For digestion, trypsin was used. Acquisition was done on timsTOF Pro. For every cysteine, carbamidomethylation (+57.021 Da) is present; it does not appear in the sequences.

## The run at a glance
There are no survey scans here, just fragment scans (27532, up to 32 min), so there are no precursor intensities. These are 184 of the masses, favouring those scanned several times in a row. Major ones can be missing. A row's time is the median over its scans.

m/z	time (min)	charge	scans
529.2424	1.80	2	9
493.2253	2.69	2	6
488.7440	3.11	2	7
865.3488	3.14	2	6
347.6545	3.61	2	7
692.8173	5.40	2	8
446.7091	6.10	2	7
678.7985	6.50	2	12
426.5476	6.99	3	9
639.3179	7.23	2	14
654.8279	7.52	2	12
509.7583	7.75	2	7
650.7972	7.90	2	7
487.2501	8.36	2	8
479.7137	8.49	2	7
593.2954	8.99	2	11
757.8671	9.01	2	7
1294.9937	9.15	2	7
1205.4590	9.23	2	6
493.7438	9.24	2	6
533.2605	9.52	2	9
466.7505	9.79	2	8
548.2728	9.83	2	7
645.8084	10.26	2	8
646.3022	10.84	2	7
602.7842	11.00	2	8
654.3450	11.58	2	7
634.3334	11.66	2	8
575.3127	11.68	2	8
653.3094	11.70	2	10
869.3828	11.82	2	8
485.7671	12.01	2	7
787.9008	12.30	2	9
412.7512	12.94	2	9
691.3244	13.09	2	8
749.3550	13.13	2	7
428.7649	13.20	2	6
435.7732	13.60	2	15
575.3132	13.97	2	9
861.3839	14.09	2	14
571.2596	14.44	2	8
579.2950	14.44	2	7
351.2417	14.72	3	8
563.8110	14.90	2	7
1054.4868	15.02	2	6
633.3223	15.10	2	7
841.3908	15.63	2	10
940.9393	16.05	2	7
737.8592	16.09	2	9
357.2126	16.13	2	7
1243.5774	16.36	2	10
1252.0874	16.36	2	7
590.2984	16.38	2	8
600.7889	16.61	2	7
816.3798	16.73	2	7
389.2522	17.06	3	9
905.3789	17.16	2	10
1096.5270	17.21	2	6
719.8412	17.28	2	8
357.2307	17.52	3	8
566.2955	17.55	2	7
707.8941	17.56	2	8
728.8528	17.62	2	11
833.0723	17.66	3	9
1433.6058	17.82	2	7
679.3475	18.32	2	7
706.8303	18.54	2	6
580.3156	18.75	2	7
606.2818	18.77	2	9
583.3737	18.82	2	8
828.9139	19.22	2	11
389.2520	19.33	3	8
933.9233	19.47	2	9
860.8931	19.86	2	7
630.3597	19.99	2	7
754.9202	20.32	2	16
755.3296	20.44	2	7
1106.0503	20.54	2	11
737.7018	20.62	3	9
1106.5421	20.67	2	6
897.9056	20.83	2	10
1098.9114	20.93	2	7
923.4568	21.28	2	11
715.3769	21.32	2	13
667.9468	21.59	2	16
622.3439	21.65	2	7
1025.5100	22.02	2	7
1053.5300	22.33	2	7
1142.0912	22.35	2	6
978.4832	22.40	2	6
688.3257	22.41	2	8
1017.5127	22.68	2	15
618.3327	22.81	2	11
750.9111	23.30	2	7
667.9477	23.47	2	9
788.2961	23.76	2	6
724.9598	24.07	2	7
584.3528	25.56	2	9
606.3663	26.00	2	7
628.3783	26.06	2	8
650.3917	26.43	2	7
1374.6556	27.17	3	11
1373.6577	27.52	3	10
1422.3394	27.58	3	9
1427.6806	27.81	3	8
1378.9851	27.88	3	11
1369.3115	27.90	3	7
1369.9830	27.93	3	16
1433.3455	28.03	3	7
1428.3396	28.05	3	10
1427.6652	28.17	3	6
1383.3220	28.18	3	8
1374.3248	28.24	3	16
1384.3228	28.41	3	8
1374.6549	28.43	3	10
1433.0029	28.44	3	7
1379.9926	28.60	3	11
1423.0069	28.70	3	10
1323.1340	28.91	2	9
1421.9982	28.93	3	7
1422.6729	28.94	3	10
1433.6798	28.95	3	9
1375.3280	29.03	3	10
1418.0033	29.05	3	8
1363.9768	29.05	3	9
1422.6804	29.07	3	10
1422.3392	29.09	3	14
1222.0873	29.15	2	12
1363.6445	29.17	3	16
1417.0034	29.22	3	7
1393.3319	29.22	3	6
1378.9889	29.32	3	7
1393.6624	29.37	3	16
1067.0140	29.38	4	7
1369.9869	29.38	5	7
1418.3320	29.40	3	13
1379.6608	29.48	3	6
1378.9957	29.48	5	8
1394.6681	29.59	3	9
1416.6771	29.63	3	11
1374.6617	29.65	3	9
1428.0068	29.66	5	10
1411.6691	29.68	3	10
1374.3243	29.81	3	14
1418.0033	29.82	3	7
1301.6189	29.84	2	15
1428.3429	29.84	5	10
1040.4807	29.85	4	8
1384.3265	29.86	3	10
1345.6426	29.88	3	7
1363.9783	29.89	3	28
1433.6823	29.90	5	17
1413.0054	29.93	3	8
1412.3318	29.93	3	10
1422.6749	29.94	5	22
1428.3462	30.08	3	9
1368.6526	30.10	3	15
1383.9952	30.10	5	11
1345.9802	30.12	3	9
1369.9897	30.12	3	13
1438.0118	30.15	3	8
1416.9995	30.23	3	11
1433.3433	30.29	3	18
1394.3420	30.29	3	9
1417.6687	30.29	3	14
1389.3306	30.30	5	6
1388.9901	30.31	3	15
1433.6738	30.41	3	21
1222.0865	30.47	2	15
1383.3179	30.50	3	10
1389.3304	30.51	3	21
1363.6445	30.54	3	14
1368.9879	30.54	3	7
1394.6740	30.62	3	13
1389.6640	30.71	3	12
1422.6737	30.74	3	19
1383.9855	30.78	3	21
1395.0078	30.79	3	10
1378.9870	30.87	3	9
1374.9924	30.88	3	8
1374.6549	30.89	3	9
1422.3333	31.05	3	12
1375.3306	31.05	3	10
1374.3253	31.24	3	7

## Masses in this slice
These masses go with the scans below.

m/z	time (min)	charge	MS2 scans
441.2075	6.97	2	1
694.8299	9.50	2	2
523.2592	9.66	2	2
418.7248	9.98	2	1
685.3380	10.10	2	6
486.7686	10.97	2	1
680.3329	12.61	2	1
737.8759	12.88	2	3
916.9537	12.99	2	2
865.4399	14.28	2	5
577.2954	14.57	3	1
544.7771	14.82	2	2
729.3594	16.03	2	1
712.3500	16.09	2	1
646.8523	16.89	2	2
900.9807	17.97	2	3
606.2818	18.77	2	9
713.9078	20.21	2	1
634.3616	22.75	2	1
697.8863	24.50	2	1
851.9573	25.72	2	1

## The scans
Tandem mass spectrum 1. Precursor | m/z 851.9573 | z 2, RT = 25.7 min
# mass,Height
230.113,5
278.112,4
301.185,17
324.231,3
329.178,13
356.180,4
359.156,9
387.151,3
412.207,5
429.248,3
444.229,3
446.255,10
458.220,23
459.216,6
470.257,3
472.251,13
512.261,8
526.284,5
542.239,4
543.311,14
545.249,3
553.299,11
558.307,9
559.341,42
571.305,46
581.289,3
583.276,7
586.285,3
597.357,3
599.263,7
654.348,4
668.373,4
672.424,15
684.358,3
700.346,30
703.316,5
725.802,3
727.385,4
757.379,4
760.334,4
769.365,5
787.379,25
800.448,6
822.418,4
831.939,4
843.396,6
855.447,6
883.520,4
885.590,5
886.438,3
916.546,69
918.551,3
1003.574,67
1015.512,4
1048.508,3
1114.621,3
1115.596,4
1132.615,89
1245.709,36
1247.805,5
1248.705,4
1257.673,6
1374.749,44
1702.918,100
Suggested sequence: TGAVELESPFILLADK 99%
Peak assignments: 446.255 is y4; 559.341 is y5 +L; 672.424 is y6 +I; 916.546 is y8 +PF; 1003.574 is y9 +S; 1132.615 is y10 +E; 1245.709 is y11 +L; 1374.749 is y12 +E; 230.113 is b3 +TGA; 329.178 is b4 +V; 458.220 is b5 +E; 571.305 is b6 +L; 700.346 is b7 +E; 787.379 is b8 +S; 1257.673 is b12; 1114.621 is y10-H2O; 1115.596 is y10-NH3; 558.307 is y10-NH3²⁺; 553.299 is b6-H2O; 769.365 is b8-H2O; 301.185 is a4; 543.311 is a6; 1702.918 is p

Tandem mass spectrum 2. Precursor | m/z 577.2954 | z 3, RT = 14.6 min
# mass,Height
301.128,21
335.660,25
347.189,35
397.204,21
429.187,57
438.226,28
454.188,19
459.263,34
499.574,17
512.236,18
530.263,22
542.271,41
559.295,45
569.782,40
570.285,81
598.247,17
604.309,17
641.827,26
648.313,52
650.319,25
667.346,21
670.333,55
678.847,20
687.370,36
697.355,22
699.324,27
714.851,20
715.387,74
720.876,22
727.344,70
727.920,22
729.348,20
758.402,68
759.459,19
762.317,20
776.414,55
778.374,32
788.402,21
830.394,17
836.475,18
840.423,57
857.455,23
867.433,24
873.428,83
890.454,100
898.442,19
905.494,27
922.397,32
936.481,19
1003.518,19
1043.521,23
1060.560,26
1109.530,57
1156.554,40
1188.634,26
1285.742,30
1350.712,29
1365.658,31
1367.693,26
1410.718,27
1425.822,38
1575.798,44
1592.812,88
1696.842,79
Suggested sequence: HYGALQGLNKAETAEK 99%
Peak assignments: 347.189 is y3 +AEK; 648.313 is y6 +AET; 776.414 is y7 +K; 890.454 is y8 +N; 1060.560 is y10 +GL; 1188.634 is y11 +Q; 715.387 is y14²⁺ +GAL; 1592.812 is y15 +Y; 301.128 is b2 +HY; 429.187 is b4 +GA; 542.271 is b5 +L; 670.333 is b6 +Q; 727.344 is b7 +G; 840.423 is b8 +L; 641.827 is b12²⁺; 758.402 is y7-H2O; 873.428 is y8-NH3; 1043.521 is y10-NH3; 1575.798 is y15-NH3; 788.402 is y15-NH3²⁺; 936.481 is b9-H2O

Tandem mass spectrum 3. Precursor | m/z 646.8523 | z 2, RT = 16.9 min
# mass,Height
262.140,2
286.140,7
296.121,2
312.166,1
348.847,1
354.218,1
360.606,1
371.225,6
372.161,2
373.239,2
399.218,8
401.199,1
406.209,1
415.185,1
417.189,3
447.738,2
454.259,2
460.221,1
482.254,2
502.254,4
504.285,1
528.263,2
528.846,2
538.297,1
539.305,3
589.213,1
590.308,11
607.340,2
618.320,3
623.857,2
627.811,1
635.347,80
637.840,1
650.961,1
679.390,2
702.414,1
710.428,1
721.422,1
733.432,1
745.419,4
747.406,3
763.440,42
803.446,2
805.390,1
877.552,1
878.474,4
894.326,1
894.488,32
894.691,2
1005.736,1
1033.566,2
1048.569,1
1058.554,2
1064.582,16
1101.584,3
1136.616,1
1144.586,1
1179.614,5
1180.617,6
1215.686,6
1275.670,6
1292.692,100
Suggested sequence: LDGLMKPYLSR 99%
Peak assignments: 538.297 is y4; 635.347 is y5 +P; 763.440 is y6 +K; 894.488 is y7 +M; 447.738 is y7²⁺; 504.285 is y8²⁺ +L; 1064.582 is y9 +G; 1179.614 is y10 +D; 590.308 is y10²⁺; 286.140 is b3 +LDG; 399.218 is b4 +L; 618.320 is y5-NH3; 745.419 is y6-H2O; 371.225 is a4; 637.840 is p-H2O²⁺; 1292.692 is p; 1180.617 is y10 13C

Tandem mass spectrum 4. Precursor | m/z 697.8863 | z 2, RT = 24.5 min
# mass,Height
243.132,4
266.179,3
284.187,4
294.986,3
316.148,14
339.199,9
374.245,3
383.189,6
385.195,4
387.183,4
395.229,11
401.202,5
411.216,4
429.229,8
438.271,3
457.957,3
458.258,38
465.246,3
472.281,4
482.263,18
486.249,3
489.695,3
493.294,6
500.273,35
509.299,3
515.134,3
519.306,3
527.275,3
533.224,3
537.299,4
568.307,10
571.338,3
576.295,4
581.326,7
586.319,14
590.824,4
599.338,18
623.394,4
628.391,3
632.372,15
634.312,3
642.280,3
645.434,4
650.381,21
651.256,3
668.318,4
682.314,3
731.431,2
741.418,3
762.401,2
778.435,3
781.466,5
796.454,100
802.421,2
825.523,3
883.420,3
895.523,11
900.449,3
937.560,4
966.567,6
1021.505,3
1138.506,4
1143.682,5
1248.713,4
Suggested sequence: SEVLAVPLQPTLQ 90%
Peak assignments: 458.258 is y4; 586.319 is y5 +Q; 796.454 is y7 +PL; 895.523 is y8 +V; 966.567 is y9 +A; 316.148 is b3 +SEV; 429.229 is b4 +L; 500.273 is b5 +A; 599.338 is b6 +V; 1248.713 is b12; 243.132 is y2-NH3; 568.307 is y5-H2O; 778.435 is y7-H2O; 411.216 is b4-H2O; 482.263 is b5-H2O; 581.326 is b6-H2O; 339.199 is int PLQ; 438.271 is int VPLQ; 537.299 is int PLQPT; 650.381 is int PLQPTL

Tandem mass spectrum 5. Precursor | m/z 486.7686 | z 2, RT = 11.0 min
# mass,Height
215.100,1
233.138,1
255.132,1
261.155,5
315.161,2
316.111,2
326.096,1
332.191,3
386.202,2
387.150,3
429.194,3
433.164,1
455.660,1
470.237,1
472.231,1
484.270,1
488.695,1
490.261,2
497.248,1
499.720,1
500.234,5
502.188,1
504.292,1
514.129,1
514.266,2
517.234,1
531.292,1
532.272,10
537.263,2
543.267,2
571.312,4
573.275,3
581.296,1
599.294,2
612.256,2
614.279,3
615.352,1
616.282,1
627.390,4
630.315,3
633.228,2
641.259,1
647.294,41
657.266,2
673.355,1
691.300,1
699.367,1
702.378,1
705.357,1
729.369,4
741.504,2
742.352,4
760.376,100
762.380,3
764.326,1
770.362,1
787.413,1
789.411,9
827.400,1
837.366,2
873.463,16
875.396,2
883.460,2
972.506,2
Suggested sequence: VILDEAANK 99%
Peak assignments: 261.155 is y2 +NK; 332.191 is y3 +A; 532.272 is y5 +EA; 647.294 is y6 +D; 760.376 is y7 +L; 873.463 is y8 +I; 315.161 is y3-NH3; 386.202 is y4-NH3; 514.266 is y5-H2O; 316.111 is int DEA; 387.150 is int DEAA; 429.194 is int LDEA

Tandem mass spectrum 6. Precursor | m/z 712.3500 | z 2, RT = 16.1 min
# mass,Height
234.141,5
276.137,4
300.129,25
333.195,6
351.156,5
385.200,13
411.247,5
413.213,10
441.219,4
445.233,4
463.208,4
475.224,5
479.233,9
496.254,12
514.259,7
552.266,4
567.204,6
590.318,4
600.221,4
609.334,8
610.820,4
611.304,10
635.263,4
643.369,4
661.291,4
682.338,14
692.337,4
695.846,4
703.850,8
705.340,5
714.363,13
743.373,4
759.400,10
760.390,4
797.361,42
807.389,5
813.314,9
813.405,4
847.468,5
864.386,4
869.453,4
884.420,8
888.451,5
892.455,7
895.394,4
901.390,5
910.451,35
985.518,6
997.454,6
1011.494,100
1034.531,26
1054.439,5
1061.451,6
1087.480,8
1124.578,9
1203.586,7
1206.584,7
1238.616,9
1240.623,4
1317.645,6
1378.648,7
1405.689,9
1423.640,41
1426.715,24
Suggested sequence: GQNITIDADYVSK 99%
Peak assignments: 234.141 is y2 +SK; 611.304 is y5 +DYV; 682.338 is y6 +A; 797.361 is y7 +D; 910.451 is y8 +I; 1011.494 is y9 +T; 1124.578 is y10 +I; 1238.616 is y11 +N; 300.129 is b3 +GQN; 413.213 is b4 +I; 514.259 is b5 +T; 813.405 is b8 +IDA; 496.254 is b5-H2O; 609.334 is b6-H2O

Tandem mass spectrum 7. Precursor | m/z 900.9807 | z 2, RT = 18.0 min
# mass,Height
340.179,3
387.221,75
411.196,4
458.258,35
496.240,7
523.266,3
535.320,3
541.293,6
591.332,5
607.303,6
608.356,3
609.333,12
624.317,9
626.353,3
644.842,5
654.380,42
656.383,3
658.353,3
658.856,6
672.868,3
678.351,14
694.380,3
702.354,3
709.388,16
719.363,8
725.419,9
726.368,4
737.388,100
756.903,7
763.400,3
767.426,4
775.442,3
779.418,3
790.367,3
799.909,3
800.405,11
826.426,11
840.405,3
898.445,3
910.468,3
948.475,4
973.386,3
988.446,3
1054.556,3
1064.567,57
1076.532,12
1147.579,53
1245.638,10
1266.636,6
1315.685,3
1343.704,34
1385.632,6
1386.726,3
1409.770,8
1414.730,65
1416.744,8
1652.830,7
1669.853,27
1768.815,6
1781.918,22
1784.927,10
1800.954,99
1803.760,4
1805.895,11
Suggested sequence: ISHASLQPGGQAPVAPSAL 99%
Peak assignments: 387.221 is y4; 458.258 is y5 +A; 654.380 is y7 +PV; 725.419 is y8 +A; 1064.567 is y12; 496.240 is b5; 609.333 is b6 +L; 737.388 is b7 +Q; 948.475 is b10 +PGG; 1076.532 is b11 +Q; 1147.579 is b12 +A; 1343.704 is b14 +PV; 1414.730 is b15 +A; 799.909 is b17²⁺ +PS; 1669.853 is b18 +A; 591.332 is b6-H2O; 1652.830 is b18-NH3; 826.426 is b18-H2O²⁺; 1800.954 is p; 411.196 is int PGGQA

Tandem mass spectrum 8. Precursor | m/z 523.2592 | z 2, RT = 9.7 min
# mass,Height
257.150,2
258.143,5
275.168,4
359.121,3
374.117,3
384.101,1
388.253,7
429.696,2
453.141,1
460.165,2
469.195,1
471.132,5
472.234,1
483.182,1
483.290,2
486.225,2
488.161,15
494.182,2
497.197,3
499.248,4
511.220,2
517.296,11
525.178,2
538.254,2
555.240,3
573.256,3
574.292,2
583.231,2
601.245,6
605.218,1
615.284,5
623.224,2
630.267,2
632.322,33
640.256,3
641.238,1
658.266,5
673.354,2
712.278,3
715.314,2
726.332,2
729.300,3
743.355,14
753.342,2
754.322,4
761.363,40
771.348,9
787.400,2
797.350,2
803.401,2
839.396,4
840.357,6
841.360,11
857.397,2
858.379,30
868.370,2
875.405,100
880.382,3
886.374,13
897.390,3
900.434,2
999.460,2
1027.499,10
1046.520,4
Suggested sequence: GLNEDEIQK 99%
Peak assignments: 275.168 is y2 +QK; 388.253 is y3 +I; 517.296 is y4 +E; 632.322 is y5 +D; 761.363 is y6 +E; 875.405 is y7 +N; 658.266 is b6; 771.348 is b7 +I; 258.143 is y2-NH3; 743.355 is y6-H2O; 857.397 is y7-H2O; 858.379 is y7-NH3; 429.696 is y7-NH3²⁺; 640.256 is b6-H2O; 641.238 is b6-NH3; 753.342 is b7-H2O; 754.322 is b7-NH3; 630.267 is a6; 374.117 is int EDE; 488.161 is int NEDE

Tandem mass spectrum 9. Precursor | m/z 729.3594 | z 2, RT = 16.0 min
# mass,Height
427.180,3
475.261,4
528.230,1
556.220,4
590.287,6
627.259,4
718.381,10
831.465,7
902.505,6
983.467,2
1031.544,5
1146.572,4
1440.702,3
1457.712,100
Suggested sequence: (pyro)-QTVDEALKDAQTR 99%
Peak assignments: 475.261 is y4; 590.287 is y5 +D; 718.381 is y6 +K; 831.465 is y7 +L; 902.505 is y8 +A; 1031.544 is y9 +E; 1146.572 is y10 +D; 427.180 is b4; 556.220 is b5 +E; 627.259 is b6 +A; 983.467 is b9 +LKD; 528.230 is a5; 1457.712 is p

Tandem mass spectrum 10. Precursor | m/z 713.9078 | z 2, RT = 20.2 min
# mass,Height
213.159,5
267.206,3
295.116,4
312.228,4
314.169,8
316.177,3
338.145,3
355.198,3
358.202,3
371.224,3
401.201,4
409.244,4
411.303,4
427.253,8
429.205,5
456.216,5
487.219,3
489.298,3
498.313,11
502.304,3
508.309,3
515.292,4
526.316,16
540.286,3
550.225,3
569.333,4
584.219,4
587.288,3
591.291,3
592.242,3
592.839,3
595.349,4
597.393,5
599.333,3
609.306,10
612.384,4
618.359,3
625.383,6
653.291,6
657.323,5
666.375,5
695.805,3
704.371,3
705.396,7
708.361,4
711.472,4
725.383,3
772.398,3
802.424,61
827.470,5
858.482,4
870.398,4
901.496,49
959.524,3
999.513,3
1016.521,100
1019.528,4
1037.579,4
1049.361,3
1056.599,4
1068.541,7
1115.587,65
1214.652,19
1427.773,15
Suggested sequence: VLVVDVSPETQLK 99%
Peak assignments: 489.298 is y4; 358.202 is y6²⁺ +PE; 802.424 is y7 +S; 901.496 is y8 +V; 1016.521 is y9 +D; 1115.587 is y10 +V; 1214.652 is y11 +V; 213.159 is b2 +VL; 312.228 is b3 +V; 411.303 is b4 +V; 526.316 is b5 +D; 625.383 is b6 +V; 371.224 is y3-NH3; 999.513 is y9-NH3; 508.309 is b5-H2O; 597.393 is a6; 705.396 is p-NH3²⁺; 314.169 is int VVD; 401.201 is int VDVS; 427.253 is int LVVD

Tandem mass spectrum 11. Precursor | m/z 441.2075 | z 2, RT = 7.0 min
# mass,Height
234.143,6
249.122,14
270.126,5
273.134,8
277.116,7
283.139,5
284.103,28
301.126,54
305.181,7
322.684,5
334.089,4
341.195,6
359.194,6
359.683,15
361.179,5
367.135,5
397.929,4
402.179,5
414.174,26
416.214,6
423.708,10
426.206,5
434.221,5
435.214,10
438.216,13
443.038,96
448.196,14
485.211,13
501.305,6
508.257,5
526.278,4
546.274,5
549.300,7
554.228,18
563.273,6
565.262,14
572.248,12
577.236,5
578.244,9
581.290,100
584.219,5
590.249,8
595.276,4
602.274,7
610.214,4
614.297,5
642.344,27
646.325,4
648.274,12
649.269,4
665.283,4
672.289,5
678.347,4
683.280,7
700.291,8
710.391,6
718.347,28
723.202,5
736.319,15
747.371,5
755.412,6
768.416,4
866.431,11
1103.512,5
Suggested sequence: YHFEASK 99%
Peak assignments: 234.143 is y2 +SK; 305.181 is y3 +A; 434.221 is y4 +E; 581.290 is y5 +F; 718.347 is y6 +H; 301.126 is b2 +YH; 448.196 is b3 +F; 577.236 is b4 +E; 648.274 is b5 +A; 416.214 is y4-H2O; 563.273 is y5-H2O; 273.134 is a2; 414.174 is int HFE; 485.211 is int HFEA

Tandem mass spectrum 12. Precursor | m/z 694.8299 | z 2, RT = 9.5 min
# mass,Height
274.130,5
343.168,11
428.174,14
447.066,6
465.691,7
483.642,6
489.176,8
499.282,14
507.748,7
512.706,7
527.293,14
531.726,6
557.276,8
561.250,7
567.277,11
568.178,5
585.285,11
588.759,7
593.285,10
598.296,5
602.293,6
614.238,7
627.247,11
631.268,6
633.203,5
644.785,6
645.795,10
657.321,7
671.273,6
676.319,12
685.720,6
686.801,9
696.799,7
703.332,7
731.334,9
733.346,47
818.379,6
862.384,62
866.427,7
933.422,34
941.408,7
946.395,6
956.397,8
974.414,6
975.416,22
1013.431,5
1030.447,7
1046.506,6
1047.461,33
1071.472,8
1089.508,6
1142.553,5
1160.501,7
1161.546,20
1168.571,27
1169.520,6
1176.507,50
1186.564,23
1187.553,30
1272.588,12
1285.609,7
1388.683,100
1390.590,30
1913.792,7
Suggested sequence: VLENAEGDRTTPS 99%
Peak assignments: 676.319 is y6; 733.346 is y7 +G; 862.384 is y8 +E; 933.422 is y9 +A; 1047.461 is y10 +N; 1176.507 is y11 +E; 588.759 is y11²⁺; 1186.564 is b11; 1030.447 is y10-NH3; 1168.571 is b11-H2O; 1169.520 is b11-NH3

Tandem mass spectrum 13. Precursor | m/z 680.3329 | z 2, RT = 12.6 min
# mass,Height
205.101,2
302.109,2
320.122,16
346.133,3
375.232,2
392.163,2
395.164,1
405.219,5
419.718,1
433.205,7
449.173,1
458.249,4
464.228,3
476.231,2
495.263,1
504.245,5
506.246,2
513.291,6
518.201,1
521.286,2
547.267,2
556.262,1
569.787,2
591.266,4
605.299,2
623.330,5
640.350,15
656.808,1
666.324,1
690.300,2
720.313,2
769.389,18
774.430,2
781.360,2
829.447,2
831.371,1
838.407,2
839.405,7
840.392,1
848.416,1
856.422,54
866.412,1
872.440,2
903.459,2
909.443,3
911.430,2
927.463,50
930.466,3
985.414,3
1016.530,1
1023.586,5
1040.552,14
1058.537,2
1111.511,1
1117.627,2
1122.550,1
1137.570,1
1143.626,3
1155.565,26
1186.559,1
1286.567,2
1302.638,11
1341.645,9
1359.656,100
Suggested sequence: GFDLASEQHTVR 99%
Peak assignments: 375.232 is y3 +TVR; 640.350 is y5 +QH; 769.389 is y6 +E; 856.422 is y7 +S; 927.463 is y8 +A; 464.228 is y8²⁺; 1040.552 is y9 +L; 1155.565 is y10 +D; 1302.638 is y11 +F; 320.122 is b3 +GFD; 433.205 is b4 +L; 504.245 is b5 +A; 591.266 is b6 +S; 720.313 is b7 +E; 495.263 is y4-NH3; 623.330 is y5-NH3; 838.407 is y7-H2O; 839.405 is y7-NH3; 909.443 is y8-H2O; 1137.570 is y10-H2O; 302.109 is b3-H2O; 1359.656 is p; 395.164 is int EQH

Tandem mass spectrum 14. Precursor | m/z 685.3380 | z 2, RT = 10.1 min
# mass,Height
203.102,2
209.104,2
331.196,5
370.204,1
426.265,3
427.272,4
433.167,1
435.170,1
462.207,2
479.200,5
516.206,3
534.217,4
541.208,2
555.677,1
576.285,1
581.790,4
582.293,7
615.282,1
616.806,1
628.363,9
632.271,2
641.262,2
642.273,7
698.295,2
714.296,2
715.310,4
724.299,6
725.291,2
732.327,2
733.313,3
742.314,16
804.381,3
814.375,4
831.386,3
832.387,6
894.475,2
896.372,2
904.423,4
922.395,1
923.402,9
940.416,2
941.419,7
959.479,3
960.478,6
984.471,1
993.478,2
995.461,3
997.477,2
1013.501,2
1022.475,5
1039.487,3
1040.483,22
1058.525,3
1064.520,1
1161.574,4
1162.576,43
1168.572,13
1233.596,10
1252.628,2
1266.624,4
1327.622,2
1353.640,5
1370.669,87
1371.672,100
Suggested sequence: HAPGDYTPTVKPS 90%
Peak assignments: 203.102 is y2 +PS; 331.196 is y3 +K; 628.363 is y6 +PTV; 1064.520 is y10; 1161.574 is y11 +P; 616.806 is y12²⁺ +A; 209.104 is b2 +HA; 641.262 is b6; 742.314 is b7 +T; 940.416 is b9 +PT; 1039.487 is b10 +V; 724.299 is b7-H2O; 922.395 is b9-H2O

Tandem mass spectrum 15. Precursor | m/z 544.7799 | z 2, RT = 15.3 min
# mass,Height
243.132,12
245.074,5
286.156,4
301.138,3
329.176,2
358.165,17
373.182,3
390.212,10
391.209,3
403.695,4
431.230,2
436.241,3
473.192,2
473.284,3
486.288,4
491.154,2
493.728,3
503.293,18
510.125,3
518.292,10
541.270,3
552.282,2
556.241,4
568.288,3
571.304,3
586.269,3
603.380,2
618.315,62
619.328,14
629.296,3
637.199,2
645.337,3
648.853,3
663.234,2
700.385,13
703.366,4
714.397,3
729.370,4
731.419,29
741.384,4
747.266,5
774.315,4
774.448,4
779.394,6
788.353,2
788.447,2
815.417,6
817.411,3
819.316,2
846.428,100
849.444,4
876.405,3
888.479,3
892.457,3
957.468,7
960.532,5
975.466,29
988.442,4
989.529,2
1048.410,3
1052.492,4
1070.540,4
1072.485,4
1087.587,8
Suggested sequence: LEDIDLSGAR 99%
Peak assignments: 390.212 is y4; 503.293 is y5 +L; 618.315 is y6 +D; 731.419 is y7 +I; 846.428 is y8 +D; 975.466 is y9 +E; 243.132 is b2 +LE; 358.165 is b3 +D; 586.269 is b5 +ID; 286.156 is y3-NH3; 373.182 is y4-NH3; 957.468 is y9-H2O; 245.074 is int ED

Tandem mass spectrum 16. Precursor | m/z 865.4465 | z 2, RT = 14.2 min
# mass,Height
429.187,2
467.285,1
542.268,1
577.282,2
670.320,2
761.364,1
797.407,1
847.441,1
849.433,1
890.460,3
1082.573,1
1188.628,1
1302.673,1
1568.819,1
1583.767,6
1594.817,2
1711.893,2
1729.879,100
Same neutral mass as scan 2, at another charge and at about the same time. The peaks in common include that scan's b4, b5, b6, y8 and y11.
Suggested sequence: HYGALQGLNKAETAEK 90%
Peak assignments: 577.282 is y5; 890.460 is y8 +NKA; 1188.628 is y11 +QGL; 429.187 is b4; 542.268 is b5 +L; 670.320 is b6 +Q; 1082.573 is b10; 1583.767 is b15; 1729.879 is p

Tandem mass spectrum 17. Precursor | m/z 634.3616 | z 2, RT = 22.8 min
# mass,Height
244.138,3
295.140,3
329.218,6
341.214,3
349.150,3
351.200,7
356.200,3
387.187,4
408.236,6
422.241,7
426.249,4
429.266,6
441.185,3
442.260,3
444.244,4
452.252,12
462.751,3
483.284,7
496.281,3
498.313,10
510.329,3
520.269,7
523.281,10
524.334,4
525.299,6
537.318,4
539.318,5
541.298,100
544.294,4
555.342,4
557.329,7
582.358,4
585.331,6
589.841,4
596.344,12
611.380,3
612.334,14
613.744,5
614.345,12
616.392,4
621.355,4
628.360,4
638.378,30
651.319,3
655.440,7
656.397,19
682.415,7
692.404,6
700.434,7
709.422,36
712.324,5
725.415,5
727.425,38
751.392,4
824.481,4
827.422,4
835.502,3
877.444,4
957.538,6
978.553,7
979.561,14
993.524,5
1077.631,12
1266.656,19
Suggested sequence: TLLTQVAPPGVTA 99%
Peak assignments: 444.244 is y5; 541.298 is y6 +P; 612.334 is y7 +A; 429.266 is b4; 557.329 is b5 +Q; 656.397 is b6 +V; 727.425 is b7 +A; 824.481 is b8 +P; 978.553 is b10 +PG; 1077.631 is b11 +V; 523.281 is y6-H2O; 539.318 is b5-H2O; 638.378 is b6-H2O; 709.422 is b7-H2O; 351.200 is int PPGV; 452.252 is int PPGVT

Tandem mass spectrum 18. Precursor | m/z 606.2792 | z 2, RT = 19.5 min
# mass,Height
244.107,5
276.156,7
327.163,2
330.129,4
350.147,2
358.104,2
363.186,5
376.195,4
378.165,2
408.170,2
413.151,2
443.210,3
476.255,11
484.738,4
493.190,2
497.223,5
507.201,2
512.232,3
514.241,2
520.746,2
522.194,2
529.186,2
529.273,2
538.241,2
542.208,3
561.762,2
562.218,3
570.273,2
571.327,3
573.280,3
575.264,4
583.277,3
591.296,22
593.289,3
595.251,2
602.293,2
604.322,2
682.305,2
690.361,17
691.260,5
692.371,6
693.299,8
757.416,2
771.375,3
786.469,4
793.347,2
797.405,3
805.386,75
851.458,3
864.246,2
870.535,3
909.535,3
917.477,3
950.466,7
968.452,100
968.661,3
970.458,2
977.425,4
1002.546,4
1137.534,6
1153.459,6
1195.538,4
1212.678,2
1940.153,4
Suggested sequence: GWYDVDLSEK 99%
Peak assignments: 276.156 is y2 +EK; 363.186 is y3 +S; 591.296 is y5 +DL; 690.361 is y6 +V; 805.386 is y7 +D; 968.452 is y8 +Y; 484.738 is y8²⁺; 244.107 is b2 +GW; 522.194 is b4 +YD; 573.280 is y5-H2O; 330.129 is int DVD; 350.147 is int WY; 378.165 is int YDV; 443.210 is int DVDL; 493.190 is int YDVD

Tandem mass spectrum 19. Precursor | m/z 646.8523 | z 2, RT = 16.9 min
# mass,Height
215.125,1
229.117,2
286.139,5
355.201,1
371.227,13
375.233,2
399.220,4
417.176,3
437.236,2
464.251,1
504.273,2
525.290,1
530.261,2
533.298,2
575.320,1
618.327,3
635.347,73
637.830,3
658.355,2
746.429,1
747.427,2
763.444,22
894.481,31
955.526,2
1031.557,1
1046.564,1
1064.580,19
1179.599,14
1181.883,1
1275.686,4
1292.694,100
Same precursor as scan 3 and at about the same time. The peaks in common include scan 3's b3, b4, y5, y6, y7, y9 and y10.
Suggested sequence: LDGLMKPYLSR 99%
Peak assignments: 375.233 is y3 +LSR; 635.347 is y5 +PY; 763.444 is y6 +K; 894.481 is y7 +M; 1064.580 is y9 +GL; 1179.599 is y10 +D; 229.117 is b2 +LD; 286.139 is b3 +G; 399.220 is b4 +L; 530.261 is b5 +M; 658.355 is b6 +K; 1031.557 is b9 +PYL; 618.327 is y5-NH3; 1046.564 is y9-H2O; 371.227 is a4; 1292.694 is p; 417.176 is int DGLM

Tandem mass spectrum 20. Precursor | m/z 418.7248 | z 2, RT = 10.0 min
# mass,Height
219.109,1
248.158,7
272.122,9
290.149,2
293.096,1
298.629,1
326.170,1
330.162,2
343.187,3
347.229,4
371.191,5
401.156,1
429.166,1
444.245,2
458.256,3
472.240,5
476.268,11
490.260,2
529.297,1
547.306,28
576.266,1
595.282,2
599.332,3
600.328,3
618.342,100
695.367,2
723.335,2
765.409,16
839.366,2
Suggested sequence: AFAAEVTK 99%
Peak assignments: 248.158 is y2 +TK; 347.229 is y3 +V; 476.268 is y4 +E; 547.306 is y5 +A; 618.342 is y6 +A; 765.409 is y7 +F; 219.109 is b2 +AF; 290.149 is b3 +A; 458.256 is y4-H2O; 529.297 is y5-H2O; 600.328 is y6-H2O; 272.122 is int AAE; 330.162 is int EVT; 371.191 is int AAEV

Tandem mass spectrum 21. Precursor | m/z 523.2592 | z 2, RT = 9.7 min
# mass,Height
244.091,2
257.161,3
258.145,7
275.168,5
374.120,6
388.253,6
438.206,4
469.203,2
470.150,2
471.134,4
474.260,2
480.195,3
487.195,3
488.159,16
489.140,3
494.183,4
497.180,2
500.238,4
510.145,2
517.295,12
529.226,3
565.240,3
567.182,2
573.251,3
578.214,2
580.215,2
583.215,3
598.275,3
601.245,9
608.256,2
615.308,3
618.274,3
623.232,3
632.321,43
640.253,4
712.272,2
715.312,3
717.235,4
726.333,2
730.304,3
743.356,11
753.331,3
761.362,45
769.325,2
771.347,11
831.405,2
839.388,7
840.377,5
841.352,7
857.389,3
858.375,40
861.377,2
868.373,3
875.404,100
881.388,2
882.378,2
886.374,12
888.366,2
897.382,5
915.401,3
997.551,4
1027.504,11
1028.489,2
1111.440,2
Same precursor as scan 8 and at about the same time. Shared peaks include scan 8's b7, y2, y3, y4, y5, y6 and y7.
Suggested sequence: GLNEDEIQK 99%
Peak assignments: 275.168 is y2 +QK; 388.253 is y3 +I; 517.295 is y4 +E; 632.321 is y5 +D; 761.362 is y6 +E; 875.404 is y7 +N; 438.206 is y7²⁺; 529.226 is b5; 771.347 is b7 +EI; 258.145 is y2-NH3; 743.356 is y6-H2O; 857.389 is y7-H2O; 858.375 is y7-NH3; 640.253 is b6-H2O; 753.331 is b7-H2O; 881.388 is b8-H2O; 882.378 is b8-NH3; 257.161 is a3; 244.091 is int NE; 374.120 is int EDE; 488.159 is int NEDE

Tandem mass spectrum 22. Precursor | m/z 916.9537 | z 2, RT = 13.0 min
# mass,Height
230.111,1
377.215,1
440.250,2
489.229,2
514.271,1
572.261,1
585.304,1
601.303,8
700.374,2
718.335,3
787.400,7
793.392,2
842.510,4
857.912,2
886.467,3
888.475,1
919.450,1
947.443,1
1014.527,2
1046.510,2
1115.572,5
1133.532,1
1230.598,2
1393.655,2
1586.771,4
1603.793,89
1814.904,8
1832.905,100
Suggested sequence: TQPLYDTQVSVSHTTR 99%
Peak assignments: 377.215 is y3 +TTR; 514.271 is y4 +H; 601.303 is y5 +S; 700.374 is y6 +V; 787.400 is y7 +S; 886.467 is y8 +V; 1014.527 is y9 +Q; 1115.572 is y10 +T; 1230.598 is y11 +D; 1393.655 is y12 +Y; 1603.793 is y14 +PL; 230.111 is b2 +TQ; 440.250 is b4 +PL; 718.335 is b6 +YD; 947.443 is b8 +TQ; 1046.510 is b9 +V; 1133.532 is b10 +S; 1586.771 is y14-NH3; 793.392 is y14-H2O²⁺; 857.912 is y15-NH3²⁺; 585.304 is b5-H2O; 919.450 is a8; 1832.905 is p; 489.229 is int PLYD

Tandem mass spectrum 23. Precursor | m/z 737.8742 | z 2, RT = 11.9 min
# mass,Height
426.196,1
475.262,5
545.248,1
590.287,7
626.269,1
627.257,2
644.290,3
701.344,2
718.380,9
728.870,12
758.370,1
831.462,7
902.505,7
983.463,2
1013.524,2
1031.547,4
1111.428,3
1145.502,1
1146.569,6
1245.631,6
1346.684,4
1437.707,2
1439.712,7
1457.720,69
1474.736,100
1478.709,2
Compared with scan 9, this peptide measures about 17.03 Da heavier. The peaks in common include that scan's y4, y5, y6, y7, y8, y9 and y10. Shifted by that mass: that scan's b6 to 644.290.
Suggested sequence: QTVDEALKDAQTR 99%
Peak assignments: 475.262 is y4; 590.287 is y5 +D; 718.380 is y6 +K; 831.462 is y7 +L; 902.505 is y8 +A; 1031.547 is y9 +E; 1146.569 is y10 +D; 1245.631 is y11 +V; 1346.684 is y12 +T; 644.290 is b6; 701.344 is y6-NH3; 1013.524 is y9-H2O; 426.196 is b4-H2O; 626.269 is b6-H2O; 627.257 is b6-NH3; 983.463 is b9-NH3; 728.870 is p-H2O²⁺; 1474.736 is p

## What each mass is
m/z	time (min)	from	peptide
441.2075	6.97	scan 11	YHFEASK
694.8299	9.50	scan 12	VLENAEGDRTTPS
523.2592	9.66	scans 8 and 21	GLNEDEIQK
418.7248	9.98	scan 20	AFAAEVTK
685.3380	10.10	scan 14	HAPGDYTPTVKPS
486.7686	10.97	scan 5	VILDEAANK
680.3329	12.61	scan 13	GFDLASEQHTVR
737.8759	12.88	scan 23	QTVDEALKDAQTR
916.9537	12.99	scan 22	TQPLYDTQVSVSHTTR
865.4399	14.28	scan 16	HYGALQGLNKAETAEK
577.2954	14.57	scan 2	HYGALQGLNKAETAEK
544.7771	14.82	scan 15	LEDIDLSGAR
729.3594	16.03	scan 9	(pyro)-QTVDEALKDAQTR
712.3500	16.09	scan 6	GQNITIDADYVSK
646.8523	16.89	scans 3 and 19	LDGLMKPYLSR
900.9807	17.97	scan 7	ISHASLQPGGQAPVAPSAL
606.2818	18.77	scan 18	GWYDVDLSEK
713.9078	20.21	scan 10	VLVVDVSPETQLK
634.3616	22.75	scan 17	TLLTQVAPPGVTA
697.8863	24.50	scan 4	SEVLAVPLQPTLQ
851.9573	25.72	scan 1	TGAVELESPFILLADK